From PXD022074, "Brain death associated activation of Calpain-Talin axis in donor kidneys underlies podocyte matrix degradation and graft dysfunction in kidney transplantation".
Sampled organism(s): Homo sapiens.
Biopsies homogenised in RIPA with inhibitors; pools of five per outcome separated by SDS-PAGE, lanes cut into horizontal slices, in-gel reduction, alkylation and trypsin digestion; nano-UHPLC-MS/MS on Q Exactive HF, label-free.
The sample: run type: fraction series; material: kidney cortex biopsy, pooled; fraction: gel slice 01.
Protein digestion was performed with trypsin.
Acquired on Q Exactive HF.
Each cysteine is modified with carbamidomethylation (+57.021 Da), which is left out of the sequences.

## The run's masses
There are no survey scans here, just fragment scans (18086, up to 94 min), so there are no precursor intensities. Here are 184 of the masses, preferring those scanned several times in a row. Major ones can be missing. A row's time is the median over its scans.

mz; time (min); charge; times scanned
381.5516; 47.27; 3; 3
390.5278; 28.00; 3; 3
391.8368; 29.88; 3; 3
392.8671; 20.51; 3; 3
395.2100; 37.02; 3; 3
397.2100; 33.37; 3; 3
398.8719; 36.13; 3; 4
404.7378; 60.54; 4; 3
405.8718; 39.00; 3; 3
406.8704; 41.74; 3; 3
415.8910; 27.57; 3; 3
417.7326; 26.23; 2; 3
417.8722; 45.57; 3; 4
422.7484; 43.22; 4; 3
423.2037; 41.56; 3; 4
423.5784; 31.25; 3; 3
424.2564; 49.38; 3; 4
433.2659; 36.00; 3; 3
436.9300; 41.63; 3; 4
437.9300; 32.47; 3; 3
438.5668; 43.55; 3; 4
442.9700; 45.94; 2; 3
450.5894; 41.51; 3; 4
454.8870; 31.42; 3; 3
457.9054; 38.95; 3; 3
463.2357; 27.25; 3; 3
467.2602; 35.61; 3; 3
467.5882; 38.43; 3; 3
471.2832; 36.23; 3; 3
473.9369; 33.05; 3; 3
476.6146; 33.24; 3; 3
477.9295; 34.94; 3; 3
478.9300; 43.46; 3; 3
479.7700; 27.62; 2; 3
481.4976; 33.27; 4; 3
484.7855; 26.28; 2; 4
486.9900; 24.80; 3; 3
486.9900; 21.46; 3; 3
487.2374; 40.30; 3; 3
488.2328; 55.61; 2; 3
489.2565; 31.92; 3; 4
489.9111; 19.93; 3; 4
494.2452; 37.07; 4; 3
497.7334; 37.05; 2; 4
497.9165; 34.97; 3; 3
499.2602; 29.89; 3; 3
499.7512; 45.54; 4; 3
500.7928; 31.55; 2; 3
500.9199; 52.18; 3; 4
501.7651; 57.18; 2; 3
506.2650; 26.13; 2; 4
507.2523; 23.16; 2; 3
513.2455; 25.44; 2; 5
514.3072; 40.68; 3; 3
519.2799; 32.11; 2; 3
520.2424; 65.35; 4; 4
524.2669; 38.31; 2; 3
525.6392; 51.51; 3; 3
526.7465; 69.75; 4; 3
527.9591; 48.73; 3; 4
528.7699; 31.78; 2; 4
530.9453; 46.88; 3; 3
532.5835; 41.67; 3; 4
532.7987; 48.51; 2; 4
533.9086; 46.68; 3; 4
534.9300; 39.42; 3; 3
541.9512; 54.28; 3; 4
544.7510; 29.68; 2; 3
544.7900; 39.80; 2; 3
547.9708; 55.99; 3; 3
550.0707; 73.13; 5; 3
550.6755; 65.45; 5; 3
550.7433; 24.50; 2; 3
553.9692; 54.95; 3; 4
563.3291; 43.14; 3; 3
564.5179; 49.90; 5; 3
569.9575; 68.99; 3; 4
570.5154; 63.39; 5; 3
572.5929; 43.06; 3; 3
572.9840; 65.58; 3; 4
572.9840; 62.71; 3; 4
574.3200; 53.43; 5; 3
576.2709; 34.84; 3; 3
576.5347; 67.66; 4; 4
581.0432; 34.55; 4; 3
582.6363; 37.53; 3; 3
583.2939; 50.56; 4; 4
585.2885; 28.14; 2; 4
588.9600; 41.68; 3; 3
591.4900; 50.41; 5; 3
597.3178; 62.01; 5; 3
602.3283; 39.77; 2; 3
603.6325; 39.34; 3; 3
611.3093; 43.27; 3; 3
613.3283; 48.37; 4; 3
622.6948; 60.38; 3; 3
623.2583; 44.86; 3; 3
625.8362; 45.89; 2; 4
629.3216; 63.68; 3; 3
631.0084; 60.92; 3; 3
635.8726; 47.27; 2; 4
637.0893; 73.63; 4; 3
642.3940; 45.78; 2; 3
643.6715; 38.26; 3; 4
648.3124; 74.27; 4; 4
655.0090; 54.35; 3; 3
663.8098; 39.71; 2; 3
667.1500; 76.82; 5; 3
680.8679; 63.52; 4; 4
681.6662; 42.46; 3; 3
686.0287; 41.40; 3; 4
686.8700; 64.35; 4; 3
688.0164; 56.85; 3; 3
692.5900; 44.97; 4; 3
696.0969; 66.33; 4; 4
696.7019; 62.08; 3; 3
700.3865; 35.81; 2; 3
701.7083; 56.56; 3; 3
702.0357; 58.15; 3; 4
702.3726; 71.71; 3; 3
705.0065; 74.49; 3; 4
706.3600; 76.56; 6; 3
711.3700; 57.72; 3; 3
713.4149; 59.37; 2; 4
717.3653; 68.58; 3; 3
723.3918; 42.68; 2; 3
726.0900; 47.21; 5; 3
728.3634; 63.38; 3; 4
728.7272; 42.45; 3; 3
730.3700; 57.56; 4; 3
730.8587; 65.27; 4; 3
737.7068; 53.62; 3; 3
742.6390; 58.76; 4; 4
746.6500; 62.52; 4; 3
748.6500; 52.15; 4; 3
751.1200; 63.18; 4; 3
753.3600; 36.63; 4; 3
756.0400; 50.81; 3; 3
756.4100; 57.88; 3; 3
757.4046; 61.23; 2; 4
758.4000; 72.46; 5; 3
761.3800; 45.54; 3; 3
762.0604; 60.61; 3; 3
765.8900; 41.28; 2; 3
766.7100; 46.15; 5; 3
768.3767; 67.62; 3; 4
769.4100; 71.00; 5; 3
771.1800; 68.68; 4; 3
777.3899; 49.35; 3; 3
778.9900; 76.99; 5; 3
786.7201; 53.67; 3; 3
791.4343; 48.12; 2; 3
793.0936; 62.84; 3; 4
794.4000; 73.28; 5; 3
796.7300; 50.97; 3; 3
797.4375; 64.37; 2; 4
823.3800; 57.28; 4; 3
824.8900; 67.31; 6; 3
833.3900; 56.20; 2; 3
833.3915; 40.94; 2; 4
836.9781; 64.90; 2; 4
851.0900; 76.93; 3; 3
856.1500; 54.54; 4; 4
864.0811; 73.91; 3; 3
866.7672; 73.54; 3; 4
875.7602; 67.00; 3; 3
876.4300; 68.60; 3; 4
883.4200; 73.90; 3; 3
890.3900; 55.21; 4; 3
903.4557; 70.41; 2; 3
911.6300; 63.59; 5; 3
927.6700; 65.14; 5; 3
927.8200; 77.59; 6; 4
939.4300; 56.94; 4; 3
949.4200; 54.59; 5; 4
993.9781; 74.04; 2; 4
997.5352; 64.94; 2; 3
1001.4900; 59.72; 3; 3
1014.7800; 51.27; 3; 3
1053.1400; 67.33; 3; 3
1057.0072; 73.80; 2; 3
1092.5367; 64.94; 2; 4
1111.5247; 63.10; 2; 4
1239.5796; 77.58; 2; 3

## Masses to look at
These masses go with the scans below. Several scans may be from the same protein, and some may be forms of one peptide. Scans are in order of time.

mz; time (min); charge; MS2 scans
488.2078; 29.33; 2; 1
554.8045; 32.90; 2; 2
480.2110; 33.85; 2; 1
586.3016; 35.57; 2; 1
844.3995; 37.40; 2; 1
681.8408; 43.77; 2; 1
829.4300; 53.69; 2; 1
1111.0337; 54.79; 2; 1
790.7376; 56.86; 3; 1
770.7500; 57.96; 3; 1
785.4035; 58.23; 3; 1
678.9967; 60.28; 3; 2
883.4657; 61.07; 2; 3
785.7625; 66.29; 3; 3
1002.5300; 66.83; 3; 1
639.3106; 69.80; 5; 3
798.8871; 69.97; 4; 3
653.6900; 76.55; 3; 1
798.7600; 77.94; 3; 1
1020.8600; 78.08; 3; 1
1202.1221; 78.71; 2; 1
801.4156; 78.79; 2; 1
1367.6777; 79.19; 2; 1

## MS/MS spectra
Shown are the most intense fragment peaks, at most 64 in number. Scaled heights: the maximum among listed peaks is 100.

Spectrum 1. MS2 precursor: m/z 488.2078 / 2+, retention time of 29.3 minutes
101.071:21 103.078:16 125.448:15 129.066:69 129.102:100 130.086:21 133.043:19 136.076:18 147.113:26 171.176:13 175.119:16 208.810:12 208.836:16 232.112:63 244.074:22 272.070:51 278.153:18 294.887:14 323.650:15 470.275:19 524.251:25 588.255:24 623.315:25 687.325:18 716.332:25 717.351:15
Labelled peaks:
- y1, 147.113
- y2, 278.153
- y4, 588.255
- y5, 687.325
- y1-H2O, 129.102
- y1-NH3, 130.086
- y4-CH4SO, 524.251
- b2-NH3, 272.070
- a1, 101.071
- C(cam) immonium, 133.043
- Y immonium, 136.076
What it could be:
#1 QCVYM(+15.99)MK [0.95]
Protein: Cubilin (CUBN, O60494)

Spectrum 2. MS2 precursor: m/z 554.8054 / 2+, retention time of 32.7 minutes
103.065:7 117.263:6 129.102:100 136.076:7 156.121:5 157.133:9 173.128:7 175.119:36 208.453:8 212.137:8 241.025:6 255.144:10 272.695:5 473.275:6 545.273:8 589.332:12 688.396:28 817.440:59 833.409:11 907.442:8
Labelled peaks: none
What it could be: unidentified

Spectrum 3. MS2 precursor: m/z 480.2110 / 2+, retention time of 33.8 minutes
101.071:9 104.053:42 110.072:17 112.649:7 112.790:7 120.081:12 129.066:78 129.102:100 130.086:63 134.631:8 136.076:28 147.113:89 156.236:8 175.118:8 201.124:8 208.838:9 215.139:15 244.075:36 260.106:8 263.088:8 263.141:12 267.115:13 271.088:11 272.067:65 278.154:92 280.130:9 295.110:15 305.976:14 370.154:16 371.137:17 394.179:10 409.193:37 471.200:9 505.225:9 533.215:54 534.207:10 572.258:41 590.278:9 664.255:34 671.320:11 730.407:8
Compared with scan 1, this peptide measures about 15.99 Da lighter. The peaks in common include scan 1's y1 and y2. Shifted by that mass: that scan's y4 to 572.258, y5 to 671.320.
Labelled peaks:
- y1, 147.113
- y2, 278.154
- y3, 409.193
- y4, 572.258
- y5, 671.320
- y1-H2O, 129.102
- y1-NH3, 130.086
- b2-H2O, 271.088
- b2-NH3, 272.067
- b3-H2O, 370.154
- b3-NH3, 371.137
- b4-H2O, 533.215
- b4-NH3, 534.207
- b5-H2O, 664.255
- a1, 101.071
- int. CV, 260.106
- int. MM, 263.088
- int. VY, 263.141
- int. YM-CO, 267.115
- int. YM, 295.110
- int. VYM, 394.179
- M immonium, 104.053
- Y immonium, 136.076
What it could be:
#1 QCVYMMK [0.99]
Protein: Cubilin (CUBN, O60494)

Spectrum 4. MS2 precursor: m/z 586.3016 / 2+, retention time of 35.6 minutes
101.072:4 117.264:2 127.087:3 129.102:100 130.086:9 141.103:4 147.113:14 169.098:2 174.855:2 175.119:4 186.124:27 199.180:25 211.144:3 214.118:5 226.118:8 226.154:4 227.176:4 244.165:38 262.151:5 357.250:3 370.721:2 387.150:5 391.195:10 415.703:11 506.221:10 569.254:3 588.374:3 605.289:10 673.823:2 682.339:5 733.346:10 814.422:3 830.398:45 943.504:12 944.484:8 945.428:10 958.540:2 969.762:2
Labelled peaks:
- y1, 175.119
- y2, 262.151
- y3, 391.195
- y4, 506.221
- y5, 605.289
- y6, 733.346
- y7, 830.398
- y7 2+, 415.703
- y8, 945.428
- b2, 227.176
- a2, 199.180
- int. PQVDE, 569.254
- Q immonium, 101.072
What it could be:
#1 LIDPQVDESR [0.99]
Protein: E3 ubiquitin-protein ligase RNF213 (RNF213, Q63HN8)

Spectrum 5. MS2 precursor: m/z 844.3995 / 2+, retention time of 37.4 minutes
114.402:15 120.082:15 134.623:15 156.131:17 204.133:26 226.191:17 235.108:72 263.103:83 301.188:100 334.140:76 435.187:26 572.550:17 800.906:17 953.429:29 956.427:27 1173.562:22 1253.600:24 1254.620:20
Labelled peaks:
- y2, 204.133
- y3, 301.188
- y9, 956.427
- y12, 1253.600
- b2, 263.103
- b3, 334.140
- b4, 435.187
- a2, 235.108
- F immonium, 120.082
What it could be:
#1 DFATPSLHTSDQSPGK [0.90]
Protein: E3 ubiquitin-protein ligase RNF213 (RNF213, Q63HN8)

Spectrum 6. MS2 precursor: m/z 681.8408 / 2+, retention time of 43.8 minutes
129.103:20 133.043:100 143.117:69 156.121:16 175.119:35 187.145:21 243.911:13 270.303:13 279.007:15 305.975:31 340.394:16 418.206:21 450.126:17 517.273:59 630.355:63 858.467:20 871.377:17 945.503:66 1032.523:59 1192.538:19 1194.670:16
Labelled peaks:
- y1, 175.119
- y3, 418.206
- y4, 517.273
- y5, 630.355
- y7, 858.467
- y8, 945.503
- y9, 1032.523
- a2, 143.117
- int. CSSD, 450.126
- C(cam) immonium, 133.043
What it could be:
#1 GICSSDILVQDR [0.99]
Protein: E3 ubiquitin-protein ligase RNF213 (RNF213, Q63HN8)

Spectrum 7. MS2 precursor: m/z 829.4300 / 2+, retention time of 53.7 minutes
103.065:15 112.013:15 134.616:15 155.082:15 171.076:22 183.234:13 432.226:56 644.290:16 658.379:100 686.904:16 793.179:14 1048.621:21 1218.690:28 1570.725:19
Labelled peaks: none
What it could be: unassigned

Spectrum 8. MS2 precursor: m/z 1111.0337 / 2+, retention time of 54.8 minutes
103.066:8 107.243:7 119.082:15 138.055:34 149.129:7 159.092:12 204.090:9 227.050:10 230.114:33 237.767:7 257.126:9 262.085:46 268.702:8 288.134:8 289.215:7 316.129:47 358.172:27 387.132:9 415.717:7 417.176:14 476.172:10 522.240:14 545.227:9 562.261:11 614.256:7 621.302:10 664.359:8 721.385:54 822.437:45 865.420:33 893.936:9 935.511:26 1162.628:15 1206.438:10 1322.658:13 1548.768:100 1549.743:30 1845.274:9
Labelled peaks:
- y6, 664.359
- y7, 721.385
- y8, 822.437
- y9, 935.511
- y12, 1162.628
- y13, 1322.658
- y15, 1548.768
- b2, 316.129
- b3, 417.176
- b4, 545.227
- y17-H2O 2+, 893.936
- a2, 288.134
- int. TQ, 230.114
- int. TQQ, 358.172
- int. PEC, 387.132
- int. PECGGI, 614.256
- W immonium, 159.092
What it could be:
#1 WETQQPECGGILTGPYGSIK [0.99]
Protein: Cubilin (CUBN, O60494)

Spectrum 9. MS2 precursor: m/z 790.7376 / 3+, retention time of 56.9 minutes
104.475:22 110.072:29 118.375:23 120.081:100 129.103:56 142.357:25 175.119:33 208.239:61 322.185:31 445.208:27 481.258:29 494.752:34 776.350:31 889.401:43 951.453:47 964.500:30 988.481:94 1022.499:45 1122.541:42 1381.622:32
Labelled peaks:
- y1, 175.119
- y2, 322.185
- y8, 964.500
- y10, 1122.541
- b7, 776.350
- b8 2+, 445.208
- b9, 988.481
- b9 2+, 494.752
- F immonium, 120.081
What it could be:
#1 M(+15.99)ATERGNLVFLTGSAQNIEFR [0.90]
Protein: Cubilin (CUBN, O60494)

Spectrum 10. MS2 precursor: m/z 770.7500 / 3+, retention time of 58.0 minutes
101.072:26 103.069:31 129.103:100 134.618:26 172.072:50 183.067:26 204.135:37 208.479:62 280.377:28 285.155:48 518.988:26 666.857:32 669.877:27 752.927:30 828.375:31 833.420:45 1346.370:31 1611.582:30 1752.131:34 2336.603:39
Labelled peaks:
- y2, 204.135
- y16 2+, 833.420
- b2, 172.072
- b3, 285.155
- y1-H2O, 129.103
- y12-NH3 2+, 666.857
- Q immonium, 101.072
What it could be:
#1 GNLVFLTGSAQNIEFRTGSLGK isolated at M+1 [0.60]
Protein: Cubilin (CUBN, O60494), if the peptide is right

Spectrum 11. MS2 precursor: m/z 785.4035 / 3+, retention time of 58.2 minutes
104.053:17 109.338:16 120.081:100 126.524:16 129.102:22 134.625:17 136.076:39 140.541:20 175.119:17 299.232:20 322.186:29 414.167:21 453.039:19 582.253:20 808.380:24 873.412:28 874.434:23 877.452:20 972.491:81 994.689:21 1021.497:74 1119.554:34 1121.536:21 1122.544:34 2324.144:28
Relative to scan 9, this peptide measures about 16.00 Da lighter. Shared peaks include that scan's y1, y2 and y10. Moved by the same mass: scan 9's b9 to 972.491.
Labelled peaks:
- y1, 175.119
- y2, 322.186
- y7, 877.452
- y9, 1021.497
- y10, 1122.544
- b8, 873.412
- b9, 972.491
- b10, 1119.554
- M immonium, 104.053
- F immonium, 120.081
What it could be:
#1 MATERGNLVFLTGSAQNIEFR [0.90]
Protein: Cubilin (CUBN, O60494)

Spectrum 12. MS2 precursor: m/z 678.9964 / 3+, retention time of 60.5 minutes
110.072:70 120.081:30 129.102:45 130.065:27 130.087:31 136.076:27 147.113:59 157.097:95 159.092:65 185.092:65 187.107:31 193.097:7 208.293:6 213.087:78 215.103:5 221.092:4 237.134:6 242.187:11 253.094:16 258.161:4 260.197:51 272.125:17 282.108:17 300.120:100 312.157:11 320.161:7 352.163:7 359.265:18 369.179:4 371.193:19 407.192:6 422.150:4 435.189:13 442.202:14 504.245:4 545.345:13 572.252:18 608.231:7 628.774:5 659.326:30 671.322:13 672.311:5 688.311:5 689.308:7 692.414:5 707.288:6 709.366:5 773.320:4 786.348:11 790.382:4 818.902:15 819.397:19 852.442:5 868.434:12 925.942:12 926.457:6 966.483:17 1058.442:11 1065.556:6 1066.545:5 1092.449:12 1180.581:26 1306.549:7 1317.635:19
Labelled peaks:
- y1, 147.113
- y2, 260.197
- y3, 359.265
- y4, 545.345
- y5, 692.414
- y6, 852.442
- y7, 966.483
- y8, 1065.556
- y9, 1180.581
- y10, 1317.635
- y10 2+, 659.326
- y12 2+, 790.382
- y13 2+, 818.902
- y14 2+, 868.434
- y15 2+, 925.942
- b2, 185.092
- b3, 300.120
- y1-H2O, 129.102
- y1-NH3, 130.087
- y2-H2O, 242.187
- b3-H2O, 282.108
- a2, 157.097
- a3, 272.125
- int. DV-CO, 187.107
- int. GY-CO, 193.097
- int. PD, 213.087
- int. DV, 215.103
- int. GY, 221.092
- int. VH, 237.134
- int. HD, 253.094
- int. PDV, 312.157
- int. VGY, 320.161
- int. VHD, 352.163
- int. PDVG, 369.179
- int. NCF, 422.150
- int. DVGY, 435.189
- int. NCFW, 608.231
- H immonium, 110.072
- F immonium, 120.081
- Y immonium, 136.076
- W immonium, 159.092
- y13 2+ isotope, 819.397
What it could be:
#1 SPDVGYVHDVNCFWVIK [0.99]
Protein: Cubilin (CUBN, O60494)

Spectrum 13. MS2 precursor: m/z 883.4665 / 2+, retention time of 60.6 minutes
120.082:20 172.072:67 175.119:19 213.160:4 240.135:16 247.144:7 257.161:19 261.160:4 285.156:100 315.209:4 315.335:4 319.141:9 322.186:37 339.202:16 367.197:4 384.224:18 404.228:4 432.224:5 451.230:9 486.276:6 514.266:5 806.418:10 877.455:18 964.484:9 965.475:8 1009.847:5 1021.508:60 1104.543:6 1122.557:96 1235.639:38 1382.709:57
Compared with scan 11, the neutral mass is about 588.27 Da lighter. The peaks in common include scan 11's y1, y2, y7, y9 and y10. Moved by the same mass: scan 11's b9 to 384.224 (b4 here).
Labelled peaks:
- y1, 175.119
- y2, 322.186
- y3, 451.230
- y6, 806.418
- y7, 877.455
- y8, 964.484
- y9, 1021.508
- y10, 1122.557
- y11, 1235.639
- y12, 1382.709
- b2, 172.072
- b3, 285.156
- b4, 384.224
- y10-H2O, 1104.543
- b4-NH3, 367.197
- b5-NH3, 514.266
- a3, 257.161
- int. LV, 213.160
- int. VF, 247.144
- int. FL, 261.160
- F immonium, 120.082
What it could be:
#1 GNLVFLTGSAQNIEFR [0.99]
Protein: Cubilin (CUBN, O60494)

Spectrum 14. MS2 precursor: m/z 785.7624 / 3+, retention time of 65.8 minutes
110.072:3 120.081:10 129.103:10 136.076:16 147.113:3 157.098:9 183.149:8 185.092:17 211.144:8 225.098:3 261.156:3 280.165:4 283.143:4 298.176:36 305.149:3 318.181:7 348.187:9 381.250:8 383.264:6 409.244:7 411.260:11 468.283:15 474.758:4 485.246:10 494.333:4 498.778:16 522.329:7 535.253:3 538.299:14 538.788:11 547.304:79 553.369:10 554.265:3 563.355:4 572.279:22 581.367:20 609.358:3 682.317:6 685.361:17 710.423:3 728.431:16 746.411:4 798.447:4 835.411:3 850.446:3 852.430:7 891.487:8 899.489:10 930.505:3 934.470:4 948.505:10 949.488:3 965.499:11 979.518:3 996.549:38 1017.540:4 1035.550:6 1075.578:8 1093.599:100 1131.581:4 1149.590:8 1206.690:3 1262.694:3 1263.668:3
Labelled peaks:
- y1, 147.113
- y2, 261.156
- y3, 348.187
- y4, 485.246
- y5, 572.279
- y6, 685.361
- y7, 798.447
- y8, 899.489
- y9, 996.549
- y9 2+, 498.778
- y10, 1093.599
- y10 2+, 547.304
- y11, 1206.690
- b2, 185.092
- b3, 298.176
- b4, 411.260
- b5, 468.283
- b6, 581.367
- b7, 728.431
- b8, 891.487
- b10, 1035.550
- b11, 1149.590
- y1-H2O, 129.103
- y5-H2O, 554.265
- y9-NH3, 979.518
- y10-H2O, 1075.578
- y10-H2O 2+, 538.299
- y10-NH3 2+, 538.788
- b3-H2O, 280.165
- b6-H2O, 563.355
- b7-H2O, 710.423
- b9-H2O, 930.505
- b10-H2O, 1017.540
- b11-H2O, 1131.581
- a2, 157.098
- a4, 383.264
- a6, 553.369
- int. PL-CO, 183.149
- int. PL, 211.144
- int. SH, 225.098
- int. GIF, 318.181
- int. PLLG, 381.250
- int. LPPT, 409.244
- int. PLLGI, 494.333
- int. PPTII, 522.329
- int. PPTIIS, 609.358
- H immonium, 110.072
- F immonium, 120.081
- Y immonium, 136.076
What it could be:
#1 SPLLGIFYGSNLPPTIISHSNK [0.95]
Protein: Cubilin (CUBN, O60494)

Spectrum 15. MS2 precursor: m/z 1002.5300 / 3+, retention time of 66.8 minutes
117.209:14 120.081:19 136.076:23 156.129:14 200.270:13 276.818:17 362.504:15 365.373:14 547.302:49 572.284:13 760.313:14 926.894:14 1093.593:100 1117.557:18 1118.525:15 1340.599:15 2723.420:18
Labelled peaks:
- y5, 572.284
- y10, 1093.593
- y10 2+, 547.302
- b11, 1117.557
- F immonium, 120.081
- Y immonium, 136.076
What it could be:
#1 DGGYEKSPLLGIFYGSNLPPTIISHSNK isolated at M+1 [0.55]
Protein: Cubilin (CUBN, O60494), if the peptide is right

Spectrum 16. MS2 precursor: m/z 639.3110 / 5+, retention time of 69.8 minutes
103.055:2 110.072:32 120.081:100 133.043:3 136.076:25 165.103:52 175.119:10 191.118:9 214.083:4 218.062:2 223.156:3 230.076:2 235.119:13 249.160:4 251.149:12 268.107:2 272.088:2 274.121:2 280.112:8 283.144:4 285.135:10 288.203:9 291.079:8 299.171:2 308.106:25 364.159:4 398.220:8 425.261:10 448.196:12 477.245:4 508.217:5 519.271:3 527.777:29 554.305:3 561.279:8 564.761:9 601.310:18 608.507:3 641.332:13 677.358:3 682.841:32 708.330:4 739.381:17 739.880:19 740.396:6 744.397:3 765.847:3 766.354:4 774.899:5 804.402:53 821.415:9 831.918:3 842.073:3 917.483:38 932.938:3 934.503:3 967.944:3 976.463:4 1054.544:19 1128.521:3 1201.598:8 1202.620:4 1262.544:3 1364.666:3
Labelled peaks:
- y1, 175.119
- y2, 288.203
- y3, 425.261
- y4, 554.305
- y5, 641.332
- y6, 804.402
- y7, 917.483
- y8, 1054.544
- y8 2+, 527.777
- y9, 1201.598
- y9 2+, 601.310
- y10, 1364.666
- y10 2+, 682.841
- y11 2+, 739.381
- y12 2+, 774.899
- y13 2+, 831.918
- y15 2+, 932.938
- y16 2+, 976.463
- b2, 308.106
- b9 2+, 508.217
- b10, 1128.521
- b10 2+, 564.761
- b13 2+, 708.330
- b14 2+, 765.847
- y16-NH3 2+, 967.944
- a2, 280.112
- int. HL-CO, 223.156
- int. DN, 230.076
- int. PH, 235.119
- int. HL, 251.149
- int. FH, 285.135
- int. NAL, 299.171
- int. PHE, 364.159
- int. FHL, 398.220
- int. YFH, 448.196
- int. LPHE, 477.245
- int. LYFH, 561.279
- int. PHELLS, 677.358
- H immonium, 110.072
- F immonium, 120.081
- C(cam) immonium, 133.043
- Y immonium, 136.076
- y11 2+ isotope, 739.880
- b14 2+ isotope, 766.354
What it could be:
#1 FCGSSLPHELLSSDNALYFHLYSEHLR [0.99]
Protein: Cubilin (CUBN, O60494)

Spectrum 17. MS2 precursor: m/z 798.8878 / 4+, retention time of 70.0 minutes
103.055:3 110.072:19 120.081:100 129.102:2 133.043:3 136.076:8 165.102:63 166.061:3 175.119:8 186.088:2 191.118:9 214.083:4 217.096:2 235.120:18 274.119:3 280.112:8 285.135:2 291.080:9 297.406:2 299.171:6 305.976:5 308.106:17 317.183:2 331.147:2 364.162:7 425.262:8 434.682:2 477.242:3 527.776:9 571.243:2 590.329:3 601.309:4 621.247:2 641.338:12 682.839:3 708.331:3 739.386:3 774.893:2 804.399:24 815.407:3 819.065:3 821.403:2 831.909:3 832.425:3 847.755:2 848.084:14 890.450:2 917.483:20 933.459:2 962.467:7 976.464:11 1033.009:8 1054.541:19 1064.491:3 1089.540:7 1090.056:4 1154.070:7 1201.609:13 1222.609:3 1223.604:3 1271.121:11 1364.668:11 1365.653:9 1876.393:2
The same neutral mass as scan 16, in a different charge state and at about the same time. Shared peaks include scan 16's y9, y9 2+, y10, y10 2+, y11 2+, y12 2+, y13 2+ and y16 2+.
Labelled peaks:
- y1, 175.119
- y3, 425.262
- y5, 641.338
- y6, 804.399
- y7, 917.483
- y8, 1054.541
- y8 2+, 527.776
- y9, 1201.609
- y9 2+, 601.309
- y10, 1364.668
- y10 2+, 682.839
- y11 2+, 739.386
- y12 2+, 774.893
- y13 2+, 831.909
- y16 2+, 976.464
- y17 2+, 1033.009
- y18 2+, 1089.540
- y19 2+, 1154.070
- y20 2+, 1222.609
- y20 3+, 815.407
- y21 2+, 1271.121
- y21 3+, 847.755
- y25 3+, 962.467
- b2, 308.106
- b13 2+, 708.331
- b11-H2O, 1223.604
- a2, 280.112
- int. NA, 186.088
- int. PH, 235.120
- int. FH, 285.135
- int. NAL, 299.171
- int. PHE, 364.162
- int. LPHE, 477.242
- int. PHELL, 590.329
- H immonium, 110.072
- F immonium, 120.081
- C(cam) immonium, 133.043
- Y immonium, 136.076
What it could be:
#1 FCGSSLPHELLSSDNALYFHLYSEHLR [0.99]
Protein: Cubilin (CUBN, O60494)

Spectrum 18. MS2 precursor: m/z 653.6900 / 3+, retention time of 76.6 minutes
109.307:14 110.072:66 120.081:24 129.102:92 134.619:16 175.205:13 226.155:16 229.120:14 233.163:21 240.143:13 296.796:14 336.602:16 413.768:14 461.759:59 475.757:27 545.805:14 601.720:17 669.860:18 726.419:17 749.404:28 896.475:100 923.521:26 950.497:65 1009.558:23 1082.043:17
Labelled peaks:
- y5, 749.404
- y6, 896.475
- y7, 1009.558
- b2, 229.120
- b6, 726.419
- b8, 950.497
- b8 2+, 475.757
- b11 2+, 669.860
- H immonium, 110.072
- F immonium, 120.081
What it could be:
#1 IDLLRDSHIFQLFWR [0.90]
Protein: E3 ubiquitin-protein ligase RNF213 (RNF213, Q63HN8)

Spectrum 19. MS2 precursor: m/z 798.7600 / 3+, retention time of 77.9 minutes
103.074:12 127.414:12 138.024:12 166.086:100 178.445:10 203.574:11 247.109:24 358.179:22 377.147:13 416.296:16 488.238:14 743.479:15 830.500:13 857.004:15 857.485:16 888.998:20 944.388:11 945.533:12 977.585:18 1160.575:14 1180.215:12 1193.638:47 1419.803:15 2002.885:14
Labelled peaks:
- y3, 416.296
- y6, 743.479
- y7, 830.500
- y8, 977.585
- y10, 1193.638
- y12, 1419.803
- y15 2+, 888.998
- y16 2+, 945.533
- b2, 247.109
- int. PLM(+15.99), 358.179
What it could be:
#1 VM(+15.99)EELPLM(+15.99)LLSEFSLVDKLR [0.90]
Protein: E3 ubiquitin-protein ligase RNF213 (RNF213, Q63HN8)

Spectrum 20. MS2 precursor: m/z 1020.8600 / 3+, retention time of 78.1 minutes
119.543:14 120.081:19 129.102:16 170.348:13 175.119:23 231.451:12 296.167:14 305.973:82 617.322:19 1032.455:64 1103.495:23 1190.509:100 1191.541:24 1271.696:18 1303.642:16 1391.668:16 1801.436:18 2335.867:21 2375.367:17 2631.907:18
Labelled peaks:
- y1, 175.119
- y5, 617.322
- y9, 1032.455
- y10, 1103.495
- y11, 1190.509
- b12, 1271.696
- F immonium, 120.081
What it could be:
#1 EALGGINELKVFVDLASISAGENDIDVDR isolated at M+1 [0.60]
Protein: E3 ubiquitin-protein ligase RNF213 (RNF213, Q63HN8), if the peptide is right

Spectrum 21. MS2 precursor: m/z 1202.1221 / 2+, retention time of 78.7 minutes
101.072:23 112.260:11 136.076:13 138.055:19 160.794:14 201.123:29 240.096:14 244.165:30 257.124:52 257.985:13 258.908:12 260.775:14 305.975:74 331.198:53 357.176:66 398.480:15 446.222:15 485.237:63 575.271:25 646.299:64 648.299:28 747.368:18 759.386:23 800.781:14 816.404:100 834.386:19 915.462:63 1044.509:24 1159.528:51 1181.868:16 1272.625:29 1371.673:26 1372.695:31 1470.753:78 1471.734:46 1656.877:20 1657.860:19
Labelled peaks:
- y2, 244.165
- y3, 331.198
- y4, 446.222
- y5, 575.271
- y6, 646.299
- y7, 759.386
- y8, 816.404
- y9, 915.462
- y10, 1044.509
- y11, 1159.528
- y12, 1272.625
- y13, 1371.673
- y14, 1470.753
- y16, 1656.877
- b3, 357.176
- b4, 485.237
- b5, 648.299
- b6, 747.368
- b7, 834.386
- b13-NH3, 1471.734
- a2, 201.123
- int. QQ, 257.124
- Q immonium, 101.072
- Y immonium, 136.076
What it could be:
#1 DLQQYVSVVVLDEVGLAEDSPK [0.99]
Protein: E3 ubiquitin-protein ligase RNF213 (RNF213, Q63HN8)

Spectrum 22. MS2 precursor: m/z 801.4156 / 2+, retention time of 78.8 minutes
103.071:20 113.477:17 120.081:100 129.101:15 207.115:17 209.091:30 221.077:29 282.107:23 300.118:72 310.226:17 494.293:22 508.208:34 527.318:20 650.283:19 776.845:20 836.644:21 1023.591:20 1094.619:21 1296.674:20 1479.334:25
Labelled peaks:
- y4, 494.293
- y9, 1023.591
- y10, 1094.619
- y12, 1296.674
- b2, 209.091
- b5, 508.208
- b7, 650.283
- y1-H2O, 129.101
- int. PSD-H2O, 282.107
- int. PSD, 300.118
- F immonium, 120.081
What it could be:
#1 (-17.03)-QPPSDAALTMLSFIK [0.90]
Protein: E3 ubiquitin-protein ligase RNF213 (RNF213, Q63HN8)

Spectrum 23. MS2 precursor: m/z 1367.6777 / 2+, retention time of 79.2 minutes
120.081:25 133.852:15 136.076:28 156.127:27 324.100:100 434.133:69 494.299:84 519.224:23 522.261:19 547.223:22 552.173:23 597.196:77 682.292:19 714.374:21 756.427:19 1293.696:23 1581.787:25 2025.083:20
Labelled peaks:
- y4, 494.299
- y6, 756.427
- y10, 1293.696
- y17, 2025.083
- b2, 324.100
- b5, 597.196
- int. CGTD, 434.133
- F immonium, 120.081
- Y immonium, 136.076
What it could be:
#1 YCGTDIPSFITSVYNFLYVTFVK [0.90]
Protein: Cubilin (CUBN, O60494)

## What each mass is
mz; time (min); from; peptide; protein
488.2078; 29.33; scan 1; QCVYM(+15.99)MK; CUBN
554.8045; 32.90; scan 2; unlabelled; -
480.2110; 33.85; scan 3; QCVYMMK; CUBN
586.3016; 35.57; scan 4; LIDPQVDESR; RNF213
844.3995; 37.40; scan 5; DFATPSLHTSDQSPGK; RNF213
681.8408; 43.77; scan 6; GICSSDILVQDR; RNF213
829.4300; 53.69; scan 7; unlabelled; -
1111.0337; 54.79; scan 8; WETQQPECGGILTGPYGSIK; CUBN
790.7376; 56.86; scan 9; M(+15.99)ATERGNLVFLTGSAQNIEFR; CUBN
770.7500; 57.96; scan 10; GNLVFLTGSAQNIEFRTGSLGK isolated at M+1 (uncertain); CUBN, if the peptide is right
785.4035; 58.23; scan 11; MATERGNLVFLTGSAQNIEFR; CUBN
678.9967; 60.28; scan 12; SPDVGYVHDVNCFWVIK; CUBN
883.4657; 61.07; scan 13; GNLVFLTGSAQNIEFR; CUBN
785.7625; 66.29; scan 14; SPLLGIFYGSNLPPTIISHSNK; CUBN
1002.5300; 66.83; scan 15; DGGYEKSPLLGIFYGSNLPPTIISHSNK isolated at M+1 (uncertain); CUBN, if the peptide is right
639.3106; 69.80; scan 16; FCGSSLPHELLSSDNALYFHLYSEHLR; CUBN
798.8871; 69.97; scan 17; FCGSSLPHELLSSDNALYFHLYSEHLR; CUBN
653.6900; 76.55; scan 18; IDLLRDSHIFQLFWR; RNF213
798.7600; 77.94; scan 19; VM(+15.99)EELPLM(+15.99)LLSEFSLVDKLR; RNF213
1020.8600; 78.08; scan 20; EALGGINELKVFVDLASISAGENDIDVDR isolated at M+1 (uncertain); RNF213, if the peptide is right
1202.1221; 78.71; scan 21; DLQQYVSVVVLDEVGLAEDSPK; RNF213
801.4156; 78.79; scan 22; (-17.03)-QPPSDAALTMLSFIK; RNF213
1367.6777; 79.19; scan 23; YCGTDIPSFITSVYNFLYVTFVK; CUBN

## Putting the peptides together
- Scans 1, 3, 8, 9, 11, 12, 13, 14, 16, 17 and 23: 8 peptides of Cubilin (CUBN, O60494). These scans cover residues 44-64, 489-505, 548-574, 583-602, 733-739, 890-912 and 1117-1138 of its 3623 residues. Scans 10 and 15 may belong here too.
- Scans 4, 5, 6, 18, 19, 21 and 22: 7 peptides of E3 ubiquitin-protein ligase RNF213 (RNF213, Q63HN8). These scans cover residues 1224-1238, 1719-1733, 1760-1779, 2025-2034, 2261-2276, 2833-2854 and 2916-2927 of its 5207 residues. Scan 20 may belong here too.